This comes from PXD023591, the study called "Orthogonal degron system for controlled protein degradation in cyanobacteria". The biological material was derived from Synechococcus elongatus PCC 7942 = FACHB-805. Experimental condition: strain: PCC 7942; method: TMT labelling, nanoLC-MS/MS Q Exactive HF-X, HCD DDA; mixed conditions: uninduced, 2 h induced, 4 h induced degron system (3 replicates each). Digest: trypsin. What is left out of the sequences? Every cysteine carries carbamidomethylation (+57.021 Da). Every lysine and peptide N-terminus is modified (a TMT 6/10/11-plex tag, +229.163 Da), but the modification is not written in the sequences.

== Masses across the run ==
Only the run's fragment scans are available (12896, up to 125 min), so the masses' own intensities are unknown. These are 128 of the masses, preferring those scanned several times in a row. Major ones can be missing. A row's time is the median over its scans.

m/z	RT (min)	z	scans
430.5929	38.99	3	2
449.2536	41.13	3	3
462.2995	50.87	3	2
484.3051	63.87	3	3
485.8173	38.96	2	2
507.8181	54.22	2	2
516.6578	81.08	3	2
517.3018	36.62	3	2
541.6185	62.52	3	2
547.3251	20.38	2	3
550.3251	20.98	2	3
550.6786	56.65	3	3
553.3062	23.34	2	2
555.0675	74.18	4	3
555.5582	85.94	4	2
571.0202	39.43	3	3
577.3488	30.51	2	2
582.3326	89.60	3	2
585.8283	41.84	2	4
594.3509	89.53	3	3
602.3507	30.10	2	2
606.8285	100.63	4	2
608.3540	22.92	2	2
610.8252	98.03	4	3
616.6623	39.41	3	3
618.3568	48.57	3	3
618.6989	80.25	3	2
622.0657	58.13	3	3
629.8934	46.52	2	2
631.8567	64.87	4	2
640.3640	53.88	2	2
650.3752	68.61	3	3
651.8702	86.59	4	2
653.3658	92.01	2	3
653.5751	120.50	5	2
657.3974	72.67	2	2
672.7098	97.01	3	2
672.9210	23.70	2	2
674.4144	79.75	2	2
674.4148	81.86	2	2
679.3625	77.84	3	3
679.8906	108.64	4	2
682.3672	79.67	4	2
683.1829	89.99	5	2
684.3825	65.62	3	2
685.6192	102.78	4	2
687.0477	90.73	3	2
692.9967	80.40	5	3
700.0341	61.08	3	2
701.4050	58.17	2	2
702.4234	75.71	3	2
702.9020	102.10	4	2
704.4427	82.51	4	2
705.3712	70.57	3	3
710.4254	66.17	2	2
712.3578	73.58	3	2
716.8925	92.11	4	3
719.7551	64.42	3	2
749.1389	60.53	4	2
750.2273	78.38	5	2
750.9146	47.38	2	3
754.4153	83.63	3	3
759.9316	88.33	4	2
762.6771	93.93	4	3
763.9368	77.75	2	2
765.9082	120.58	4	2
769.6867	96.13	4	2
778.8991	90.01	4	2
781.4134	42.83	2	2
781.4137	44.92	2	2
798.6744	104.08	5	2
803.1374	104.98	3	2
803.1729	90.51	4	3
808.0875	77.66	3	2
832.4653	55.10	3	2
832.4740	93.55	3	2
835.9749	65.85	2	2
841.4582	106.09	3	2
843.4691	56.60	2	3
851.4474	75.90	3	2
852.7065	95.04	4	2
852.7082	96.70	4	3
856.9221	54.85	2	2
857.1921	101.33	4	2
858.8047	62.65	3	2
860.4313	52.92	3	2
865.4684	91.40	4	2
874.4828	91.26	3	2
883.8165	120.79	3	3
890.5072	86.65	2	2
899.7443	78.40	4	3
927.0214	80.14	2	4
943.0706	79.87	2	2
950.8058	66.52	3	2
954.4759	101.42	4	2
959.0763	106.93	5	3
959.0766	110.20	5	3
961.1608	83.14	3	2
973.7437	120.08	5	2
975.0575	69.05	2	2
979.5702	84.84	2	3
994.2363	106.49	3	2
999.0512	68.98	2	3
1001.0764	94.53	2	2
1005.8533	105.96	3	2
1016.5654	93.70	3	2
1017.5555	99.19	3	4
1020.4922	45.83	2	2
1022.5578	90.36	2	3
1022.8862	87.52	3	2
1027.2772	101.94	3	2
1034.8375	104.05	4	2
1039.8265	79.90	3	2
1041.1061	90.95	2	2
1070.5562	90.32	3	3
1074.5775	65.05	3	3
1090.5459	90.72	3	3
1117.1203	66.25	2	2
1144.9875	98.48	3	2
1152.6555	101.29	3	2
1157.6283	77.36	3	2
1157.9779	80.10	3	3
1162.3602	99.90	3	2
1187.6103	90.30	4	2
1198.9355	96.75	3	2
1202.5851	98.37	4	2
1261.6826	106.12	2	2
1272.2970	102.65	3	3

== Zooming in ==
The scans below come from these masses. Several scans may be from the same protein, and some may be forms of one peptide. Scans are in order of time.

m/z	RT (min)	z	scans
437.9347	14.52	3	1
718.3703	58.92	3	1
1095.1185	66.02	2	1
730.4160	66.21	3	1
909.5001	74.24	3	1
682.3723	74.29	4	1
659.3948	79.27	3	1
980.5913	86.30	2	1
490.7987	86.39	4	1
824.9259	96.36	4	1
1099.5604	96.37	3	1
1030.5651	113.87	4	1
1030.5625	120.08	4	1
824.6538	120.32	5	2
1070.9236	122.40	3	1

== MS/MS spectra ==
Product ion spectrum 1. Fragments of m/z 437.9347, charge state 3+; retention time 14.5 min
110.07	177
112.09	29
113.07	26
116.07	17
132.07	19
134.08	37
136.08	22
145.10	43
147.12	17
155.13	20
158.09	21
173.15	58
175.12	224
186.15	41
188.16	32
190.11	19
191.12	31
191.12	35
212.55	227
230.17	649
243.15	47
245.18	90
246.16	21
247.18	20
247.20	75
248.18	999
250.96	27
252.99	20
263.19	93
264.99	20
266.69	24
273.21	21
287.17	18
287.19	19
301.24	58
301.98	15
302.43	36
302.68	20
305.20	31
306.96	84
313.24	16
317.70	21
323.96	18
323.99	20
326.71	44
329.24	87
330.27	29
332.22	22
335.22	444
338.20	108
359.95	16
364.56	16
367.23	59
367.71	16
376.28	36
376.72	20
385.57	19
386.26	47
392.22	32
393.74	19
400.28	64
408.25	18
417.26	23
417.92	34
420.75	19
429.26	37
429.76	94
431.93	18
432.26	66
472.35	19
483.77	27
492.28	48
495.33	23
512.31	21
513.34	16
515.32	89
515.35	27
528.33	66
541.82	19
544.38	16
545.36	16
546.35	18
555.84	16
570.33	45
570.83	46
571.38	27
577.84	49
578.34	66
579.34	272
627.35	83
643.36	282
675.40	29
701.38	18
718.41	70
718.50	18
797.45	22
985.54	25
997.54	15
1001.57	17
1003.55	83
What each peak is: 110.07 (Imm-H) | 112.09 (Imm-R-NH3) | 158.09 (y1-NH3+) | 175.12 (y1+) | 230.17 (intact tag) | 266.69 (y2++) | 301.24 (a1+) | 326.71 (y3-NH3++) | 329.24 (b1+) | 335.22 (y3++) | 400.28 (b2+) | 431.93 (precursor-H2O+++) | 432.26 (precursor-NH3+++) | 483.77 (y6-NH3++) | 492.28 (y6++) | 515.35 (y2-NH3+) | 528.33 (b3+) | 643.36 (b4+)
Proposed peptides:
1. VAQDHKR - almost certain, 99%
From: Phosphoribosylamine--glycine ligase (purD, Q31PR4)

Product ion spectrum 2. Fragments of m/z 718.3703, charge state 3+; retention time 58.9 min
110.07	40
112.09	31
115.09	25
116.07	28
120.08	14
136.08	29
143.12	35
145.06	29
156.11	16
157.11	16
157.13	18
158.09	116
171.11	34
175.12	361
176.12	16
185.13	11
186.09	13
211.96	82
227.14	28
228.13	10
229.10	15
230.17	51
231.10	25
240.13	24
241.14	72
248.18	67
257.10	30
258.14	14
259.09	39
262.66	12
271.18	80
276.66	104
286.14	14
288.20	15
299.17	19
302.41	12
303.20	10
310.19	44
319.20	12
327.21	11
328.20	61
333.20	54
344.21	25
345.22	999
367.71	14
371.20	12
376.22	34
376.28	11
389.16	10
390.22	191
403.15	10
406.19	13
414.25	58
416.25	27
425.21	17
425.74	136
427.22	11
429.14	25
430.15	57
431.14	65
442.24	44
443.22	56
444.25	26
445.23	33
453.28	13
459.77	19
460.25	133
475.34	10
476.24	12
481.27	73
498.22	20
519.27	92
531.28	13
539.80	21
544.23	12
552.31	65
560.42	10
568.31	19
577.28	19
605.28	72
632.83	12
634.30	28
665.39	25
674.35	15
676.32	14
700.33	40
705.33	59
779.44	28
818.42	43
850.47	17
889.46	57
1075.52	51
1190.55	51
What each peak is: 110.07 (Imm-H) | 112.09 (Imm-R-NH3) | 157.11 (y1-H2O+) | 158.09 (y1-NH3+) | 175.12 (y1+) | 230.17 (intact tag) | 241.14 (b2++) | 276.66 (b3++) | 286.14 (LDG internal) | 299.17 (ALN internal) | 333.20 (b4++) | 344.21 (b1+) | 389.16 (y3-NH3+) | 390.22 (b5++) | 406.19 (y3+) | 425.74 (b6++) | 445.23 (y8++) | 453.28 (a2+) | 481.27 (b2+) | 519.27 (y4+) | 531.28 (b8-NH3++) | 539.80 (b8++) | 552.31 (b3+) | 568.31 (b9++) | 632.83 (b10++) | 634.30 (y5+) | 665.39 (b4+) | 705.33 (y6+) | 779.44 (b5+) | 818.42 (y7+) | 850.47 (b6+) | 889.46 (y8+) | 1075.52 (y10+) | 1190.55 (y11+)
Proposed peptides:
1. NHALNALDGEALADLCAR - almost certain, 99%
From: Phosphoribosylamine--glycine ligase (purD, Q31PR4)

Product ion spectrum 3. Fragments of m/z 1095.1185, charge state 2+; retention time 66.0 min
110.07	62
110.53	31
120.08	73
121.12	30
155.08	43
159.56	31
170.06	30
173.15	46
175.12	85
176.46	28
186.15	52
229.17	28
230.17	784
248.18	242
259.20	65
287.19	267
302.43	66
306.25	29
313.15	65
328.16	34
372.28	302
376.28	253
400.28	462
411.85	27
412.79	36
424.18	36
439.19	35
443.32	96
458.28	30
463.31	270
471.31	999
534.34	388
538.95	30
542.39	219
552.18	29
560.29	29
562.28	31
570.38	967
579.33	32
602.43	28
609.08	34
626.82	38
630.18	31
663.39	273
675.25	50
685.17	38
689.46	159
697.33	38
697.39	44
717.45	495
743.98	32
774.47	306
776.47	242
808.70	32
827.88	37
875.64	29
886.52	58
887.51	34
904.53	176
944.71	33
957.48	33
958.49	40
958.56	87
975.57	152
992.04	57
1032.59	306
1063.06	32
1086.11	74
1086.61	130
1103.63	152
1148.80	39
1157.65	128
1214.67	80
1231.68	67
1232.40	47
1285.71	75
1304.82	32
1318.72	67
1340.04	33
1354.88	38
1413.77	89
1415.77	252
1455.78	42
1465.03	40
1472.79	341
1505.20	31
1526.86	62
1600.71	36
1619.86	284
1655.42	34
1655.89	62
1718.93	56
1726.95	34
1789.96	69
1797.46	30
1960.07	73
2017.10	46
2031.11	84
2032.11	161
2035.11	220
What each peak is: 120.08 (Imm-F) | 155.08 (GP internal) | 230.17 (intact tag) | 259.20 (a1+) | 287.19 (b1+) | 313.15 (PSQ internal) | 328.16 (QAGA internal) | 372.28 (a2+) | 376.28 (y1+) | 400.28 (b2+) | 443.32 (a3+) | 463.31 (y2+) | 471.31 (b3+) | 534.34 (y3+) | 542.39 (a4+) | 570.38 (b4+) | 663.39 (y4+) | 689.46 (a5+) | 717.45 (b5+) | 774.47 (b6+) | 776.47 (y5+) | 886.52 (y6-H2O+) | 887.51 (y6-NH3+) | 904.53 (y6+) | 958.56 (b8+) | 975.57 (y7+) | 1032.59 (y8+) | 1086.11 (precursor-H2O++) | 1086.61 (b9+) | 1103.63 (y9+) | 1157.65 (b10+) | 1214.67 (b11+) | 1231.68 (y10+) | 1285.71 (b12+) | 1318.72 (y11+) | 1413.77 (b13+) | 1415.77 (y12+) | 1455.78 (y13-NH3+) | 1472.79 (y13+) | 1526.86 (b14+) | 1619.86 (y14+) | 1655.89 (b15+) | 1718.93 (y15+) | 1726.95 (b16+) | 1789.96 (y16+)
Proposed peptides:
1. GIAVFGPSQAGAQIEASK - almost certain, 99%
From: Phosphoribosylamine--glycine ligase (purD, Q31PR4)

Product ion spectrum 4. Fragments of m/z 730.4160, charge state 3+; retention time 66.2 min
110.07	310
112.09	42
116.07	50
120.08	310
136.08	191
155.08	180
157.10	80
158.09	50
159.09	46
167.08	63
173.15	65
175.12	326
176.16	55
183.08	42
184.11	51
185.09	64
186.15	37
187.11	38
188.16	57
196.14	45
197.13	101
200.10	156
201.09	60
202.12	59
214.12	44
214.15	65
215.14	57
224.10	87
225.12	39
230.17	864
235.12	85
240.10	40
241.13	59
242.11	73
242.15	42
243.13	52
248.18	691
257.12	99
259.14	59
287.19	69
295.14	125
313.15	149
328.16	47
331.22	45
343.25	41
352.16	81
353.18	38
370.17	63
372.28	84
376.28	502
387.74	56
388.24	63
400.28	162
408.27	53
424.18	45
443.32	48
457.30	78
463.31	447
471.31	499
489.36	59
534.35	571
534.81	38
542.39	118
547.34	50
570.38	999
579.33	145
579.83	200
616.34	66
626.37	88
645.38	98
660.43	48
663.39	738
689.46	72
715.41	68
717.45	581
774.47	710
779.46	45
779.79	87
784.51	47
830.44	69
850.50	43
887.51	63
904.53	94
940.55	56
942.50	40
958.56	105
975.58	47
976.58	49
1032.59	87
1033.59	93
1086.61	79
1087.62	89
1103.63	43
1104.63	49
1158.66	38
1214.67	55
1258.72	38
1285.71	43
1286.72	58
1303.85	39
The same neutral mass as scan 3, in a different charge state and at about the same time. Shared peaks include scan 3's y1+, y2+, y3+, y4+, y6+, y7+, y8+ and y9+.
What each peak is: 120.08 (Imm-F) | 155.08 (GP internal) | 157.10 (PS-CO internal) | 167.08 (PS-H2O internal) | 183.08 (EA-H2O internal) | 185.09 (PS internal) | 200.10 (QA internal) | 201.09 (EA internal) | 214.15 (QI-CO internal) | 215.14 (IE-CO internal) | 224.10 (GPS-H2O internal) | 225.12 (IE-H2O internal) | 230.17 (intact tag) | 242.11 (GPS internal) | 242.15 (QI internal) | 243.13 (IE internal) | 257.12 (QAG internal) | 287.19 (b1+) | 295.14 (PSQ-H2O internal) | 313.15 (PSQ internal) | 328.16 (QAGA internal) | 370.17 (GPSQ internal) | 372.28 (a2+) | 376.28 (y1+) | 400.28 (b2+) | 443.32 (a3+) | 463.31 (y2+) | 471.31 (b3+) | 534.35 (y3+) | 542.39 (a4+) | 570.38 (b4+) | 616.34 (y10++) | 645.38 (y4-H2O+) | 663.39 (y4+) | 689.46 (a5+) | 717.45 (b5+) | 774.47 (b6+) | 887.51 (y6-NH3+) | 904.53 (y6+) | 940.55 (b8-H2O+) | 958.56 (b8+) | 975.58 (y7+) | 976.58 (y7+ iso1) | 1032.59 (y8+) | 1033.59 (y8+ iso1) | 1086.61 (b9+) | 1087.62 (b9+ iso1) | 1103.63 (y9+) | 1104.63 (y9+ iso1) | 1214.67 (b11+) | 1285.71 (b12+) | 1286.72 (b12+ iso1)
Proposed peptides:
1. GIAVFGPSQAGAQIEASK - almost certain, 99%
From: Phosphoribosylamine--glycine ligase (purD, Q31PR4)

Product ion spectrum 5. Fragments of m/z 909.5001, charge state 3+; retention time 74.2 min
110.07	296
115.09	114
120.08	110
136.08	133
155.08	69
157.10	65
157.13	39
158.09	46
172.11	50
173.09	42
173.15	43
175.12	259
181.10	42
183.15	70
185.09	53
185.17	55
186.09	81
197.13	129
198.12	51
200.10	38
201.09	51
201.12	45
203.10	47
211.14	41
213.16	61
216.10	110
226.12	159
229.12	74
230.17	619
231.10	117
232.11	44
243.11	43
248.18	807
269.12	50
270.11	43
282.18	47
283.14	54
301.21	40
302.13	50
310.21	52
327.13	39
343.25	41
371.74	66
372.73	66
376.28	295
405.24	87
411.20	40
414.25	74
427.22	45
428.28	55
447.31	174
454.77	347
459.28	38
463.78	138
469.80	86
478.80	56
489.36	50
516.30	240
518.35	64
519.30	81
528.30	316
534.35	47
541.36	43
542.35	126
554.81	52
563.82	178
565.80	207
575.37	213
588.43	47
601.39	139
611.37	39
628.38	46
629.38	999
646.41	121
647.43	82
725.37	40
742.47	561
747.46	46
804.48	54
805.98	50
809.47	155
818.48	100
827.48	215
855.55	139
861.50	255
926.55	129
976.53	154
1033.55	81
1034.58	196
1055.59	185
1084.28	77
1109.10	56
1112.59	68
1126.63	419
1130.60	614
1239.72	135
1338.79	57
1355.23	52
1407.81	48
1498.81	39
What each peak is: 200.10 (AGA internal) | 216.10 (GGT internal) | 230.17 (intact tag) | 269.12 (PGN internal) | 343.25 (b1+) | 376.28 (y1+) | 447.31 (y2+) | 518.35 (y3+) | 542.35 (b3+) | 575.37 (y4+) | 601.39 (a4+) | 611.37 (b4-H2O+) | 629.38 (b4+) | 646.41 (y5+) | 747.46 (y6+) | 804.48 (y7+) | 809.47 (b6-H2O+) | 827.48 (b6+) | 861.50 (y8+) | 926.55 (b7+) | 1055.59 (b8+) | 1112.59 (y11-NH3+) | 1126.63 (b9+) | 1239.72 (b10+) | 1338.79 (b11+) | 1498.81 (b12+)
Proposed peptides:
1. LAQSPTVEAIVCVPGNGGTAGAAK - almost certain, 99%
From: Phosphoribosylamine--glycine ligase (purD, Q31PR4)

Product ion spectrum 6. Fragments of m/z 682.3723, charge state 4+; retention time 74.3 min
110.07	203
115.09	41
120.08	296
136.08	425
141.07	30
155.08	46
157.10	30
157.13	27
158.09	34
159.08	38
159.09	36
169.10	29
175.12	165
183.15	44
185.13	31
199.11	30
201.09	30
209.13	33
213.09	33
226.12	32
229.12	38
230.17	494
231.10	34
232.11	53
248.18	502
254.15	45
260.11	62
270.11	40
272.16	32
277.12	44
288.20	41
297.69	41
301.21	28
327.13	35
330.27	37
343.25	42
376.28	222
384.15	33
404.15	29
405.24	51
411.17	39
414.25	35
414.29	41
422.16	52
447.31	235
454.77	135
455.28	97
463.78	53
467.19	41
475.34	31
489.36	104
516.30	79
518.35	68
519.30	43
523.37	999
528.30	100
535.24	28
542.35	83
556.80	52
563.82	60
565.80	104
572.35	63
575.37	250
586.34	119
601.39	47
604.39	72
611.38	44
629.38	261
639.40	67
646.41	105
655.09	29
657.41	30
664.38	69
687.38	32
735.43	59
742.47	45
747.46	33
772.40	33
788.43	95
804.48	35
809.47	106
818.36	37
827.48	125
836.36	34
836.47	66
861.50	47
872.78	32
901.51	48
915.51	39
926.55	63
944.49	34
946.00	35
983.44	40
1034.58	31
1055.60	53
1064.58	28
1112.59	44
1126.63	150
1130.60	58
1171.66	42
Same neutral mass as scan 5, in a different charge state and at about the same time. Shared peaks include scan 5's y1+, y2+, y3+, y4+, y5+, y6+, y7+ and y8+.
What each peak is: 230.17 (intact tag) | 254.15 (VPG internal) | 343.25 (b1+) | 376.28 (y1+) | 414.29 (b2+) | 447.31 (y2+) | 518.35 (y3+) | 542.35 (b3+) | 556.80 (y11-NH3++) | 575.37 (y4+) | 601.39 (a4+) | 611.38 (b4-H2O+) | 629.38 (b4+) | 646.41 (y5+) | 747.46 (y6+) | 804.48 (y7+) | 809.47 (b6-H2O+) | 827.48 (b6+) | 861.50 (y8+) | 926.55 (b7+) | 1055.60 (b8+) | 1112.59 (y11-NH3+) | 1126.63 (b9+)
Proposed peptides:
1. LAQSPTVEAIVCVPGNGGTAGAAK - highly likely, 90%
From: Phosphoribosylamine--glycine ligase (purD, Q31PR4)

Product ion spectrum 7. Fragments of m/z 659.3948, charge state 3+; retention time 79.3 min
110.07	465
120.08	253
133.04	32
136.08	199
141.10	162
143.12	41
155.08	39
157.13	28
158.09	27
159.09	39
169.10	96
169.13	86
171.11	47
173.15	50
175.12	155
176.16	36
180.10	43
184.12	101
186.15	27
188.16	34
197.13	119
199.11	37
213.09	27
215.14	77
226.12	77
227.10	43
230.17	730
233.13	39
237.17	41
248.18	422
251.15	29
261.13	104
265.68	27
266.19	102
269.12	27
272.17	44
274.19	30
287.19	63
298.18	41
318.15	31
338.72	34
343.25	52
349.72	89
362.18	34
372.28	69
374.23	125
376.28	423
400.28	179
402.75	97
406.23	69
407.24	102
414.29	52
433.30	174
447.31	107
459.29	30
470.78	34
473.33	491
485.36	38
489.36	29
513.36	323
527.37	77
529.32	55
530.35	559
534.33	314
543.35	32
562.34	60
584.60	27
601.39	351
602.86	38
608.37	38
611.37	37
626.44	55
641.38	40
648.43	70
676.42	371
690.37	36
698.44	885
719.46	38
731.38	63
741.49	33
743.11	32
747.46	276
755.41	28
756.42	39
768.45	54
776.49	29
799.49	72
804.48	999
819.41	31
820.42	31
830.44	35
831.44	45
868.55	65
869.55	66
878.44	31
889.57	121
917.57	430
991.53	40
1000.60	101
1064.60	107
What each peak is: 136.08 (Imm-Y) | 141.10 (PA-CO internal) | 143.12 (GL-CO internal) | 155.08 (GP internal) | 169.10 (PA internal) | 171.11 (GL internal) | 197.13 (LT-H2O internal) | 199.11 (TP internal) | 215.14 (LT internal) | 226.12 (PAG internal) | 230.17 (intact tag) | 233.13 (LM(+15.99)-CO internal) | 237.17 (y2++) | 261.13 (LM(+15.99) internal) | 265.68 (y3++) | 287.19 (b1+) | 318.15 (GLM(+15.99) internal) | 349.72 (y5++) | 362.18 (M(+15.99)LT internal) | 372.28 (a2+) | 376.28 (y1+) | 400.28 (b2+) | 473.33 (y2+) | 485.36 (a3+) | 513.36 (b3+) | 530.35 (y3+) | 601.39 (y4+) | 648.43 (a4+) | 676.42 (b4+) | 698.44 (y5+) | 719.46 (a5+) | 747.46 (b5+) | 776.49 (a6+) | 799.49 (y6+) | 804.48 (b6+) | 889.57 (a7+) | 917.57 (b7+) | 1000.60 (b8-CH4SO+) | 1064.60 (b8+)
Proposed peptides:
1. GILYAGLM(+15.99)LTPAGPK - almost certain, 99%
From: Phosphoribosylamine--glycine ligase (purD, Q31PR4)

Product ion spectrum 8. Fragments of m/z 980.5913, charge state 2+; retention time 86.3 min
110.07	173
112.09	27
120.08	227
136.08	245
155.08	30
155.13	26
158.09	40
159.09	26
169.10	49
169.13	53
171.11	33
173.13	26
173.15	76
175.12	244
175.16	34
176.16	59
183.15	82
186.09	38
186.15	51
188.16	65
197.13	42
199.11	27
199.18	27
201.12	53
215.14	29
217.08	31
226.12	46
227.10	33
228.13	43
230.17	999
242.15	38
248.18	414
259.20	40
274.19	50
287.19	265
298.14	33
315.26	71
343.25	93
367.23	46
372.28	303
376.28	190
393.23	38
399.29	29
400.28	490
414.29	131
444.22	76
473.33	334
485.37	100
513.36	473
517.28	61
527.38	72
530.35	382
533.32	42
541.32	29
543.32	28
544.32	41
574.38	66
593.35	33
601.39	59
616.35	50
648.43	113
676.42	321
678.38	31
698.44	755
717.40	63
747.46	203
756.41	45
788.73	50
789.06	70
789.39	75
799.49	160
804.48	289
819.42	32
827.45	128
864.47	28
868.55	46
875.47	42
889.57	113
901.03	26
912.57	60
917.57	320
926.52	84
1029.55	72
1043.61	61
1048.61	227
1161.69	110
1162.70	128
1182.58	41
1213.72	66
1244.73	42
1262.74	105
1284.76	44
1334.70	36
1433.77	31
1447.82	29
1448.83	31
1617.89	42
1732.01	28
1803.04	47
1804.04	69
Against scan 7, the neutral mass is about 15.99 Da lighter. Recurring here: that scan's b6+, b7+, y1+, y2+, y3+, y4+, y5+ and y6+. Shifted by that mass: scan 7's b8+ to 1048.61.
What each peak is: 136.08 (Imm-Y) | 155.08 (GP internal) | 169.10 (PA internal) | 171.11 (GL internal) | 197.13 (LT-H2O internal) | 199.11 (TP internal) | 215.14 (LT internal) | 226.12 (PAG internal) | 230.17 (intact tag) | 242.15 (AGL internal) | 259.20 (a1+) | 287.19 (b1+) | 372.28 (a2+) | 376.28 (y1+) | 400.28 (b2+) | 473.33 (y2+) | 485.37 (a3+) | 513.36 (b3+) | 530.35 (y3+) | 601.39 (y4+) | 648.43 (a4+) | 676.42 (b4+) | 698.44 (y5+) | 747.46 (b5+) | 799.49 (y6+) | 804.48 (b6+) | 889.57 (a7+) | 912.57 (y7+) | 917.57 (b7+) | 1043.61 (y8+) | 1048.61 (b8+) | 1161.69 (b9+) | 1162.70 (b9+ iso1) | 1213.72 (y10+) | 1244.73 (b10-H2O+) | 1262.74 (b10+) | 1284.76 (y11+) | 1447.82 (y12+) | 1448.83 (y12+ iso1)
Proposed peptides:
1. GILYAGLMLTPAGPK - almost certain, 99%
From: Phosphoribosylamine--glycine ligase (purD, Q31PR4)

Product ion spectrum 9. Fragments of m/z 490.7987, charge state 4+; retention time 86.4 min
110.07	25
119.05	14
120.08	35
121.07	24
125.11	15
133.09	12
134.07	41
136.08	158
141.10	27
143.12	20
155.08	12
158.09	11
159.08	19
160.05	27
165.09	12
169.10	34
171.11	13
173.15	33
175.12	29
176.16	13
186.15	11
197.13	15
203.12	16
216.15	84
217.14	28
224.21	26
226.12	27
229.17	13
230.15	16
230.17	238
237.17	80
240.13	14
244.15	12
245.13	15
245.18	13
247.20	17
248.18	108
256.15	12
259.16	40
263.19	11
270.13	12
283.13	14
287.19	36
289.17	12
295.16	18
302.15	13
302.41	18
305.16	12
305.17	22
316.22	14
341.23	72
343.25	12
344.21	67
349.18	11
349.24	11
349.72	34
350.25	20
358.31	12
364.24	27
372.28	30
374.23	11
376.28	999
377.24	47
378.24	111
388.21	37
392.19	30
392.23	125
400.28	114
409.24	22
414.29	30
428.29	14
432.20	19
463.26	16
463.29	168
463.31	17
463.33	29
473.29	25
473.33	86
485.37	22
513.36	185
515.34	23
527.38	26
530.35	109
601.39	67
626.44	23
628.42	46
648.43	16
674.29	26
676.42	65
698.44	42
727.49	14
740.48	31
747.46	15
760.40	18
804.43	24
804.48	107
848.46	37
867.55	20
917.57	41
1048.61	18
The same neutral mass as scan 8, at another charge and at about the same time. Recurring here: that scan's b6+, b7+, b8+, y1+, y2+, y3+, y4+ and y5+.
What each peak is: 136.08 (Imm-Y) | 141.10 (PA-CO internal) | 143.12 (GL-CO internal) | 155.08 (GP internal) | 169.10 (PA internal) | 171.11 (GL internal) | 217.14 (LM-CO internal) | 226.12 (PAG internal) | 230.17 (intact tag) | 237.17 (y2++) | 245.13 (LM internal) | 287.19 (b1+) | 302.15 (GLM internal) | 349.72 (y5++) | 372.28 (a2+) | 376.28 (y1+) | 400.28 (b2+) | 473.33 (y2+) | 485.37 (a3+) | 513.36 (b3+) | 530.35 (y3+) | 601.39 (y4+) | 648.43 (a4+) | 676.42 (b4+) | 698.44 (y5+) | 747.46 (b5+) | 804.48 (b6+) | 917.57 (b7+) | 1048.61 (b8+)
Proposed peptides:
1. GILYAGLMLTPAGPK - almost certain, 99%
From: Phosphoribosylamine--glycine ligase (purD, Q31PR4)

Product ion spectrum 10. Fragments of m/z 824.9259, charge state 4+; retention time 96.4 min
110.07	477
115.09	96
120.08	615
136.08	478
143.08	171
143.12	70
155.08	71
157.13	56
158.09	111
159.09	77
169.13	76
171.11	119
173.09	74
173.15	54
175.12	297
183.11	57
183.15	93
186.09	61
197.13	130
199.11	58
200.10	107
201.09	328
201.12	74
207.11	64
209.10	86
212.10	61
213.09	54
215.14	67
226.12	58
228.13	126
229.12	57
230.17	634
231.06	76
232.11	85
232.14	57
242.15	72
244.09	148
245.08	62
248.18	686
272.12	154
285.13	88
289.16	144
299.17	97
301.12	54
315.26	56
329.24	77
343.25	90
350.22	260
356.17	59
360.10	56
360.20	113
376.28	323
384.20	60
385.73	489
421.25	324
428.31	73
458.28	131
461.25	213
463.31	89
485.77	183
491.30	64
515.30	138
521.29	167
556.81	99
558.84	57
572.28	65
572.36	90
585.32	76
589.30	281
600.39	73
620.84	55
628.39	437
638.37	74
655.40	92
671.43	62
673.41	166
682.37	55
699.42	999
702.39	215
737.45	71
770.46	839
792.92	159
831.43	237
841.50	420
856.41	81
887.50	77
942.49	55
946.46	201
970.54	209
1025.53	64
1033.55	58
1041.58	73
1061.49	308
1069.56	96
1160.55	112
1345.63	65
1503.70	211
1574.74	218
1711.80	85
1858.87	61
What each peak is: 110.07 (Imm-H) | 115.09 (AA-CO internal) | 120.08 (Imm-F) | 143.08 (AA internal) | 143.12 (GL-CO internal) | 155.08 (TA-H2O internal) | 158.09 (y1-NH3+) | 171.11 (GL internal) | 173.09 (TA internal) | 175.12 (y1+) | 186.09 (NA internal) | 200.10 (AAG internal) | 201.09 (AE internal) | 209.10 (HA internal) | 228.13 (GAV internal) | 230.17 (intact tag) | 231.06 (DD internal) | 232.14 (y2+) | 242.15 (IQ internal) | 245.08 (DE internal) | 272.12 (AAE internal) | 285.13 (FH internal) | 289.16 (y3+) | 299.17 (AGAV internal) | 315.26 (a1+) | 343.25 (b1+) | 356.17 (FHA internal) | 360.10 (DDE internal) | 360.20 (y4+) | 384.20 (VFH internal) | 458.28 (b2+) | 461.25 (y5+) | 515.30 (b3+) | 572.28 (y6-NH3+) | 589.30 (y6+) | 600.39 (a4+) | 628.39 (b4+) | 671.43 (a5+) | 699.42 (b5+) | 702.39 (y7+) | 770.46 (b6+) | 831.43 (y8+) | 841.50 (b7+) | 856.41 (y17++) | 946.46 (y9+) | 970.54 (b8+) | 1033.55 (b20++) | 1041.58 (b9+) | 1061.49 (y10+) | 1160.55 (y11+) | 1345.63 (y13+) | 1503.70 (y15+) | 1574.74 (y16+) | 1711.80 (y17+) | 1858.87 (y18+)
Proposed peptides:
1. IDGLAAAEAAGAVVFHAGTNAVDDEIQTAGGR - almost certain, 99%
From: Phosphoribosylamine--glycine ligase (purD, Q31PR4)

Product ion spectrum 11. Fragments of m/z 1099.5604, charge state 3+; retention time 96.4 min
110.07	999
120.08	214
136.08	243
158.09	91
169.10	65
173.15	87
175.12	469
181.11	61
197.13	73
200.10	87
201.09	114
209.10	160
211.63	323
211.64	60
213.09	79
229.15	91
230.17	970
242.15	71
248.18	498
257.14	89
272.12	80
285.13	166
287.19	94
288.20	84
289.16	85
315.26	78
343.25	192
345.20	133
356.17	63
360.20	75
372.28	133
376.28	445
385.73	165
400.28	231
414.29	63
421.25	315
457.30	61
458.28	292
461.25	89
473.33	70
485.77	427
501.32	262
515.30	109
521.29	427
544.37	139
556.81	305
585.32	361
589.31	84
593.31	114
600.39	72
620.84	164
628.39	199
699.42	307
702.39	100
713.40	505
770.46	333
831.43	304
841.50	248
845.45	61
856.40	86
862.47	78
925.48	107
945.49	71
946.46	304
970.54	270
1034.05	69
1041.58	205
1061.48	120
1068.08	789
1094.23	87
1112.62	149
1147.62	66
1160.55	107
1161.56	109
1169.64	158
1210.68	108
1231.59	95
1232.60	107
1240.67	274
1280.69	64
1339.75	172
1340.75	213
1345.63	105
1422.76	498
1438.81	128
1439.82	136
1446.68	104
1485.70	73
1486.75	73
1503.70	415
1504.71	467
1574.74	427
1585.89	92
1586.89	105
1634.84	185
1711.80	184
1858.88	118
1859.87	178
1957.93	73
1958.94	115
Same neutral mass as scan 10, in a different charge state and at about the same time. The peaks in common include scan 10's y10+, y11+, y13+, y15+, y16+, y17+, y17++ and y18+.
What each peak is: 110.07 (Imm-H) | 120.08 (Imm-F) | 158.09 (y1-NH3+) | 175.12 (y1+) | 181.11 (HA-CO internal) | 200.10 (AAG internal) | 201.09 (AE internal) | 209.10 (HA internal) | 230.17 (intact tag) | 242.15 (IQ internal) | 257.14 (FH-CO internal) | 272.12 (AAE internal) | 285.13 (FH internal) | 289.16 (y3+) | 315.26 (a1+) | 343.25 (b1+) | 356.17 (FHA internal) | 360.20 (y4+) | 458.28 (b2+) | 461.25 (y5+) | 515.30 (b3+) | 589.31 (y6+) | 600.39 (a4+) | 628.39 (b4+) | 699.42 (b5+) | 702.39 (y7+) | 770.46 (b6+) | 831.43 (y8+) | 841.50 (b7+) | 856.40 (y17++) | 946.46 (y9+) | 970.54 (b8+) | 1041.58 (b9+) | 1061.48 (y10+) | 1112.62 (b10+) | 1160.55 (y11+) | 1161.56 (y11+ iso1) | 1169.64 (b11+) | 1231.59 (y12+) | 1232.60 (y12+ iso1) | 1240.67 (b12+) | 1339.75 (b13+) | 1340.75 (b13+ iso1) | 1345.63 (y13+) | 1438.81 (b14+) | 1439.82 (b14+ iso1) | 1446.68 (y14+) | 1485.70 (y15-H2O+) | 1503.70 (y15+) | 1504.71 (y15+ iso1) | 1574.74 (y16+) | 1585.89 (b15+) | 1586.89 (b15+ iso1) | 1711.80 (y17+) | 1858.88 (y18+) | 1859.87 (y18+ iso1) | 1957.93 (y19+) | 1958.94 (y19+ iso1)
Proposed peptides:
1. IDGLAAAEAAGAVVFHAGTNAVDDEIQTAGGR - almost certain, 99%
From: Phosphoribosylamine--glycine ligase (purD, Q31PR4)

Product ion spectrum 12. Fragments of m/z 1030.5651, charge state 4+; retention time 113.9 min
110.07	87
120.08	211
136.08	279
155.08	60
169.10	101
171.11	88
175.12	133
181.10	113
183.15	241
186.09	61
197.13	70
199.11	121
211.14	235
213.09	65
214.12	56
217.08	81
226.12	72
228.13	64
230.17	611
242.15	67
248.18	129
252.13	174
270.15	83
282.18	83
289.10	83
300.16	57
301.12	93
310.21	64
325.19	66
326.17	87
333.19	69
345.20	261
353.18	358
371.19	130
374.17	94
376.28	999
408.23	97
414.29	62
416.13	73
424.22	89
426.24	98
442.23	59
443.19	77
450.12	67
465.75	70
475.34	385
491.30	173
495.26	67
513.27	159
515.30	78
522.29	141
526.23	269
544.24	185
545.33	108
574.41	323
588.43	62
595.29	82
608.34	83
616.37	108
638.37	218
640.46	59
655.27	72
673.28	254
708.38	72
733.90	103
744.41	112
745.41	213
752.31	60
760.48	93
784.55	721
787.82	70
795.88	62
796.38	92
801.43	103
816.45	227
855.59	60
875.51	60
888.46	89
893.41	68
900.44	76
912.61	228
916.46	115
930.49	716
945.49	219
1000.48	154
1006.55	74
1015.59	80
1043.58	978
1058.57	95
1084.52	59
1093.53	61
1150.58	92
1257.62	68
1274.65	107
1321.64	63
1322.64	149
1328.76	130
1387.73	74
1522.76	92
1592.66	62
What each peak is: 120.08 (Imm-F) | 136.08 (Imm-Y) | 214.12 (AAA internal) | 226.12 (GAP internal) | 230.17 (intact tag) | 242.15 (AAV internal) | 252.13 (PTA-H2O internal) | 270.15 (PTA internal) | 282.18 (API internal) | 300.16 (ALD internal) | 310.21 (PIV internal) | 325.19 (NIP internal) | 371.19 (PTAT internal) | 376.28 (y1+) | 414.29 (b2+) | 426.24 (NIPT internal) | 442.23 (PTATA internal) | 475.34 (y2+) | 513.27 (PTATAA internal) | 545.33 (b3+) | 574.41 (y3+) | 616.37 (b4+) | 745.41 (b5+) | 784.55 (y5+) | 816.45 (b6+) | 855.59 (y6+) | 912.61 (y7+) | 930.49 (b7+) | 1015.59 (a8+) | 1043.58 (b8+) | 1328.76 (y10+)
Proposed peptides:
1. ALMAEANIPTATAAVFTNAAAALDYVCQQGAPIVVK - highly likely, 90%
From: Phosphoribosylamine--glycine ligase (purD, Q31PR4)

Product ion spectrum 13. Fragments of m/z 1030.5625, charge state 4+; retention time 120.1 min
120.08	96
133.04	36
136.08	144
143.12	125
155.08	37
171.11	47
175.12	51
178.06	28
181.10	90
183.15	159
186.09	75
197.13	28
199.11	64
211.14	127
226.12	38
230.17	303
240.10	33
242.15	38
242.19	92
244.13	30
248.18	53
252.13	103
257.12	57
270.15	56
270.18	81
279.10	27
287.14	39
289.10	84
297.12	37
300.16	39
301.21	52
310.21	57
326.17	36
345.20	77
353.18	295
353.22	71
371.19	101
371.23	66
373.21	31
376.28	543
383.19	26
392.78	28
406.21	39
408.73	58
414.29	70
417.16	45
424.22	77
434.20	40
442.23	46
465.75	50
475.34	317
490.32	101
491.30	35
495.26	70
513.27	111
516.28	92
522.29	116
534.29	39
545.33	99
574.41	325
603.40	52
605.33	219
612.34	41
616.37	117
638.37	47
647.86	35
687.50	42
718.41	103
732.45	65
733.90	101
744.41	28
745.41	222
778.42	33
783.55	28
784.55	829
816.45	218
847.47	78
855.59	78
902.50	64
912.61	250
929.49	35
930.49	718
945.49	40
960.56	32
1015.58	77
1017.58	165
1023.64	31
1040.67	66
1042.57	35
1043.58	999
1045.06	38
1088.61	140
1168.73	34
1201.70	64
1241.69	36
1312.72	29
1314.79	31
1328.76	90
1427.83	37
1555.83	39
The same precursor as scan 12, but 6 min later. Recurring here: that scan's b8+, y1+, y2+, y3+, y5+, y6+, y7+ and y10+.
What each peak is: 120.08 (Imm-F) | 133.04 (Imm-C(cam)) | 136.08 (Imm-Y) | 143.12 (AV-CO internal) | 171.11 (AV internal) | 181.10 (PT-H2O internal) | 183.15 (IP-CO internal) | 186.09 (AN internal) | 199.11 (PT internal) | 211.14 (IP internal) | 226.12 (GAP internal) | 230.17 (intact tag) | 242.15 (AAV internal) | 244.13 (ATA internal) | 252.13 (PTA-H2O internal) | 257.12 (QQ internal) | 270.15 (PTA internal) | 279.10 (DY internal) | 287.14 (TNA internal) | 289.10 (CQ internal) | 300.16 (ALD internal) | 301.21 (b1+) | 310.21 (PIV internal) | 371.19 (PTAT internal) | 376.28 (y1+) | 392.78 (y5++) | 414.29 (b2+) | 417.16 (CQQ internal) | 434.20 (FTNA internal) | 442.23 (PTATA internal) | 475.34 (y2+) | 513.27 (PTATAA internal) | 545.33 (b3+) | 574.41 (y3+) | 616.37 (b4+) | 687.50 (y4+) | 745.41 (b5+) | 784.55 (y5+) | 816.45 (b6+) | 855.59 (y6+) | 902.50 (a7+) | 912.61 (y7+) | 930.49 (b7+) | 1015.58 (a8+) | 1023.64 (y8-NH3+) | 1040.67 (y8+) | 1043.58 (b8+) | 1168.73 (y9+) | 1241.69 (b10+) | 1312.72 (b11+) | 1328.76 (y10+) | 1427.83 (y11+) | 1555.83 (b14+)
Proposed peptides:
1. ALMAEANIPTATAAVFTNAAAALDYVCQQGAPIVVK - almost certain, 99%
From: Phosphoribosylamine--glycine ligase (purD, Q31PR4)

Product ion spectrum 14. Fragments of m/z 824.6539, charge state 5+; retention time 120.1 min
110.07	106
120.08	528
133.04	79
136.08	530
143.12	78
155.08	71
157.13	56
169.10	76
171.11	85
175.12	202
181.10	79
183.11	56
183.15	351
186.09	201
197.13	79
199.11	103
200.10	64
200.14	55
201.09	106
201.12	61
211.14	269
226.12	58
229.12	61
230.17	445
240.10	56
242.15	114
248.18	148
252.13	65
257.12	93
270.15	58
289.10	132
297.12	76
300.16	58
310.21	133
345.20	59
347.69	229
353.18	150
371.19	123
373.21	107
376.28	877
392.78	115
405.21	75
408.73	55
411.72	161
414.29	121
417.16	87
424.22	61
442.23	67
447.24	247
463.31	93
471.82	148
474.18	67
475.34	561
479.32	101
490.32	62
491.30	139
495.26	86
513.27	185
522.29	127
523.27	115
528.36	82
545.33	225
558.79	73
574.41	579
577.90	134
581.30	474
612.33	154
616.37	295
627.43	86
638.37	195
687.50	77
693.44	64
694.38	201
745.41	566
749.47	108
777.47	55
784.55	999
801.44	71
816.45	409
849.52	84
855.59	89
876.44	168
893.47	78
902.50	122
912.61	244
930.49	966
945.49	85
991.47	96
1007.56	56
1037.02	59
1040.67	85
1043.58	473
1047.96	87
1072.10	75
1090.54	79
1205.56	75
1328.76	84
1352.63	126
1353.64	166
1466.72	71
The same neutral mass as scan 12, in a different charge state, but 6 min later. The peaks in common include that scan's b8+, y1+, y2+, y3+, y5+, y6+, y7+ and y10+.
What each peak is: 120.08 (Imm-F) | 133.04 (Imm-C(cam)) | 136.08 (Imm-Y) | 143.12 (AV-CO internal) | 169.10 (AP internal) | 171.11 (AV internal) | 181.10 (PT-H2O internal) | 183.15 (IP-CO internal) | 186.09 (AN internal) | 199.11 (PT internal) | 201.09 (AE internal) | 201.12 (LD-CO internal) | 211.14 (IP internal) | 226.12 (GAP internal) | 229.12 (LD internal) | 230.17 (intact tag) | 242.15 (AAV internal) | 252.13 (PTA-H2O internal) | 257.12 (QQ internal) | 270.15 (PTA internal) | 289.10 (CQ internal) | 300.16 (ALD internal) | 310.21 (PIV internal) | 371.19 (PTAT internal) | 376.28 (y1+) | 392.78 (y5++) | 414.29 (b2+) | 417.16 (CQQ internal) | 442.23 (PTATA internal) | 474.18 (CQQG internal) | 475.34 (y2+) | 513.27 (PTATAA internal) | 545.33 (b3+) | 574.41 (y3+) | 616.37 (b4+) | 687.50 (y4+) | 745.41 (b5+) | 784.55 (y5+) | 816.45 (b6+) | 855.59 (y6+) | 902.50 (a7+) | 912.61 (y7+) | 930.49 (b7+) | 1040.67 (y8+) | 1043.58 (b8+) | 1328.76 (y10+)
Proposed peptides:
1. ALMAEANIPTATAAVFTNAAAALDYVCQQGAPIVVK - highly likely, 90%
From: Phosphoribosylamine--glycine ligase (purD, Q31PR4)

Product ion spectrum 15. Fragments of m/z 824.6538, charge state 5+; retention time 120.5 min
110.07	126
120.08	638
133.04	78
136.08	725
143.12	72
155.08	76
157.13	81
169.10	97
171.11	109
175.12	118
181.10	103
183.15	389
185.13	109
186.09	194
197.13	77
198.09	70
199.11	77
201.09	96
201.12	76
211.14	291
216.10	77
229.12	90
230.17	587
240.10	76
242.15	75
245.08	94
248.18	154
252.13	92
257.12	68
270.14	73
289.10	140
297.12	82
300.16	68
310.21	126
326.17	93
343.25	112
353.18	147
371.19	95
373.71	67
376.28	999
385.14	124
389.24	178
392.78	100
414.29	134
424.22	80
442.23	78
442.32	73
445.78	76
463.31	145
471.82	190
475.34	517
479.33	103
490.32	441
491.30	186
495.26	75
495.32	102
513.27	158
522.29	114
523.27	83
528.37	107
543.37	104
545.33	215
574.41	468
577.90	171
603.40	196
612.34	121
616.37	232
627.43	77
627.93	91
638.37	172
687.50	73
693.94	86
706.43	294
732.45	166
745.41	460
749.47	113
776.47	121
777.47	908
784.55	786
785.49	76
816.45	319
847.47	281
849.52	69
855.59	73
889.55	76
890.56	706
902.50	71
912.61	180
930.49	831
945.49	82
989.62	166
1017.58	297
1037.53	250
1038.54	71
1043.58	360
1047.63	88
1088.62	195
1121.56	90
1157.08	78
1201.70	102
Same precursor as scan 14 and at about the same time. The peaks in common include scan 14's y1+, y2+, y3+, y4+, y5+, y5++, y6+ and y7+.
What each peak is: 120.08 (Imm-F) | 133.04 (Imm-C(cam)) | 136.08 (Imm-Y) | 230.17 (intact tag) | 242.15 (AAV internal) | 252.13 (PTA-H2O internal) | 257.12 (NAA internal) | 270.14 (PTA internal) | 300.16 (ALD internal) | 310.21 (PIV internal) | 371.19 (PTAT internal) | 376.28 (y1+) | 392.78 (y5++) | 414.29 (b2+) | 442.23 (PTATA internal) | 475.34 (y2+) | 513.27 (PTATAA internal) | 545.33 (b3+) | 574.41 (y3+) | 616.37 (b4+) | 687.50 (y4+) | 745.41 (b5+) | 784.55 (y5+) | 816.45 (b6+) | 855.59 (y6+) | 902.50 (a7+) | 912.61 (y7+) | 930.49 (b7+) | 1043.58 (b8+)
Proposed peptides:
1. ALMAEANIPTATAAVFTNAAAALDYVCQQGAPIVVK - highly likely, 90%
From: Phosphoribosylamine--glycine ligase (purD, Q31PR4)

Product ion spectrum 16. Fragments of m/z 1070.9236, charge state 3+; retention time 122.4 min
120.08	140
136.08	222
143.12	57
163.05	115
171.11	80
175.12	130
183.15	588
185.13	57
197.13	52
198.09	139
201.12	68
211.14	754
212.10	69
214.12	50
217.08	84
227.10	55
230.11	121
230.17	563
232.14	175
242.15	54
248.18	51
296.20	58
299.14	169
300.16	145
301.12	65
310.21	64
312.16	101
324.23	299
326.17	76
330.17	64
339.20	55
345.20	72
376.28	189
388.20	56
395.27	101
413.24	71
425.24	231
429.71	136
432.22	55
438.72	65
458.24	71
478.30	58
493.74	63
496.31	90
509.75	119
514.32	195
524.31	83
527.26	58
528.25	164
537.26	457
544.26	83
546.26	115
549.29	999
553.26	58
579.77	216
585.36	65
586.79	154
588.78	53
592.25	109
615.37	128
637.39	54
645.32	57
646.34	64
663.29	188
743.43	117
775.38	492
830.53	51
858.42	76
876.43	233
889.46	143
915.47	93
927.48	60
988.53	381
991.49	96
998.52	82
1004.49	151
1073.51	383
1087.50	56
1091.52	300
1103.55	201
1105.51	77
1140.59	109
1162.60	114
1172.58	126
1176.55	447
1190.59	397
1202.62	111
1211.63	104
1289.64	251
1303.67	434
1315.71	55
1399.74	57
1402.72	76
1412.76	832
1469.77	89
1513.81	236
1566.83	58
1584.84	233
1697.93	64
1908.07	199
What each peak is: 120.08 (Imm-F) | 175.12 (y1+) | 183.15 (LP-CO internal) | 185.13 (LA internal) | 211.14 (LP internal) | 212.10 (TQ-H2O internal) | 227.10 (PE internal) | 230.11 (TQ internal) | 230.17 (intact tag) | 232.14 (y2+) | 310.21 (VLP internal) | 324.23 (LPL internal) | 395.27 (PLLA internal) | 425.24 (PLVD internal) | 432.22 (y4+) | 458.24 (LLAC internal) | 496.31 (PLLAT internal) | 524.31 (PLVDV internal) | 549.29 (b3+) | 592.25 (y5+) | 637.39 (PLVDVL internal) | 646.34 (b4+) | 663.29 (y6+) | 775.38 (b5+) | 858.42 (b6-H2O+) | 876.43 (b6+) | 889.46 (y8+) | 988.53 (y9+) | 1004.49 (b7+) | 1073.51 (b8-H2O+) | 1091.52 (b8+) | 1103.55 (y10+) | 1162.60 (a9+) | 1172.58 (b9-H2O+) | 1190.59 (b9+) | 1202.62 (y11+) | 1303.67 (b10+) | 1315.71 (y12+) | 1412.76 (y13+) | 1513.81 (b12+) | 1566.83 (y15-H2O+) | 1584.84 (y15+) | 1697.93 (b14+) | 1908.07 (y18+)
Proposed peptides:
1. FGDPETQSVLPLLATPLVDVLLACAEGR - highly likely, 90%
From: Phosphoribosylamine--glycine ligase (purD, Q31PR4)

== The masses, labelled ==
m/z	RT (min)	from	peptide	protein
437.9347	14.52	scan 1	VAQDHKR	purD
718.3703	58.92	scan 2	NHALNALDGEALADLCAR	purD
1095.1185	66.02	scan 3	GIAVFGPSQAGAQIEASK	purD
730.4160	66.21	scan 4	GIAVFGPSQAGAQIEASK	purD
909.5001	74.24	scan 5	LAQSPTVEAIVCVPGNGGTAGAAK	purD
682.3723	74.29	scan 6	LAQSPTVEAIVCVPGNGGTAGAAK	purD
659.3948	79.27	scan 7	GILYAGLM(+15.99)LTPAGPK	purD
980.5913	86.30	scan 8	GILYAGLMLTPAGPK	purD
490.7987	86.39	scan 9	GILYAGLMLTPAGPK	purD
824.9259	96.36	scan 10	IDGLAAAEAAGAVVFHAGTNAVDDEIQTAGGR	purD
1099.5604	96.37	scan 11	IDGLAAAEAAGAVVFHAGTNAVDDEIQTAGGR	purD
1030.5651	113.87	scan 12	ALMAEANIPTATAAVFTNAAAALDYVCQQGAPIVVK	purD
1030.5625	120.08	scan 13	ALMAEANIPTATAAVFTNAAAALDYVCQQGAPIVVK	purD
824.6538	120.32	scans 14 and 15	ALMAEANIPTATAAVFTNAAAALDYVCQQGAPIVVK	purD
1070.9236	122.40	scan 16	FGDPETQSVLPLLATPLVDVLLACAEGR	purD

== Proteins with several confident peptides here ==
- Scans 1, 2, 3, 4, 5, 6, 7, 8, 9, 10, 11, 12, 13, 14, 15 and 16: 8 peptides of Phosphoribosylamine--glycine ligase (purD, Q31PR4). These scans cover residues 19-42, 45-62, 88-105, 110-145, 210-216, 267-281, 289-316 and 350-381 of its 433 residues.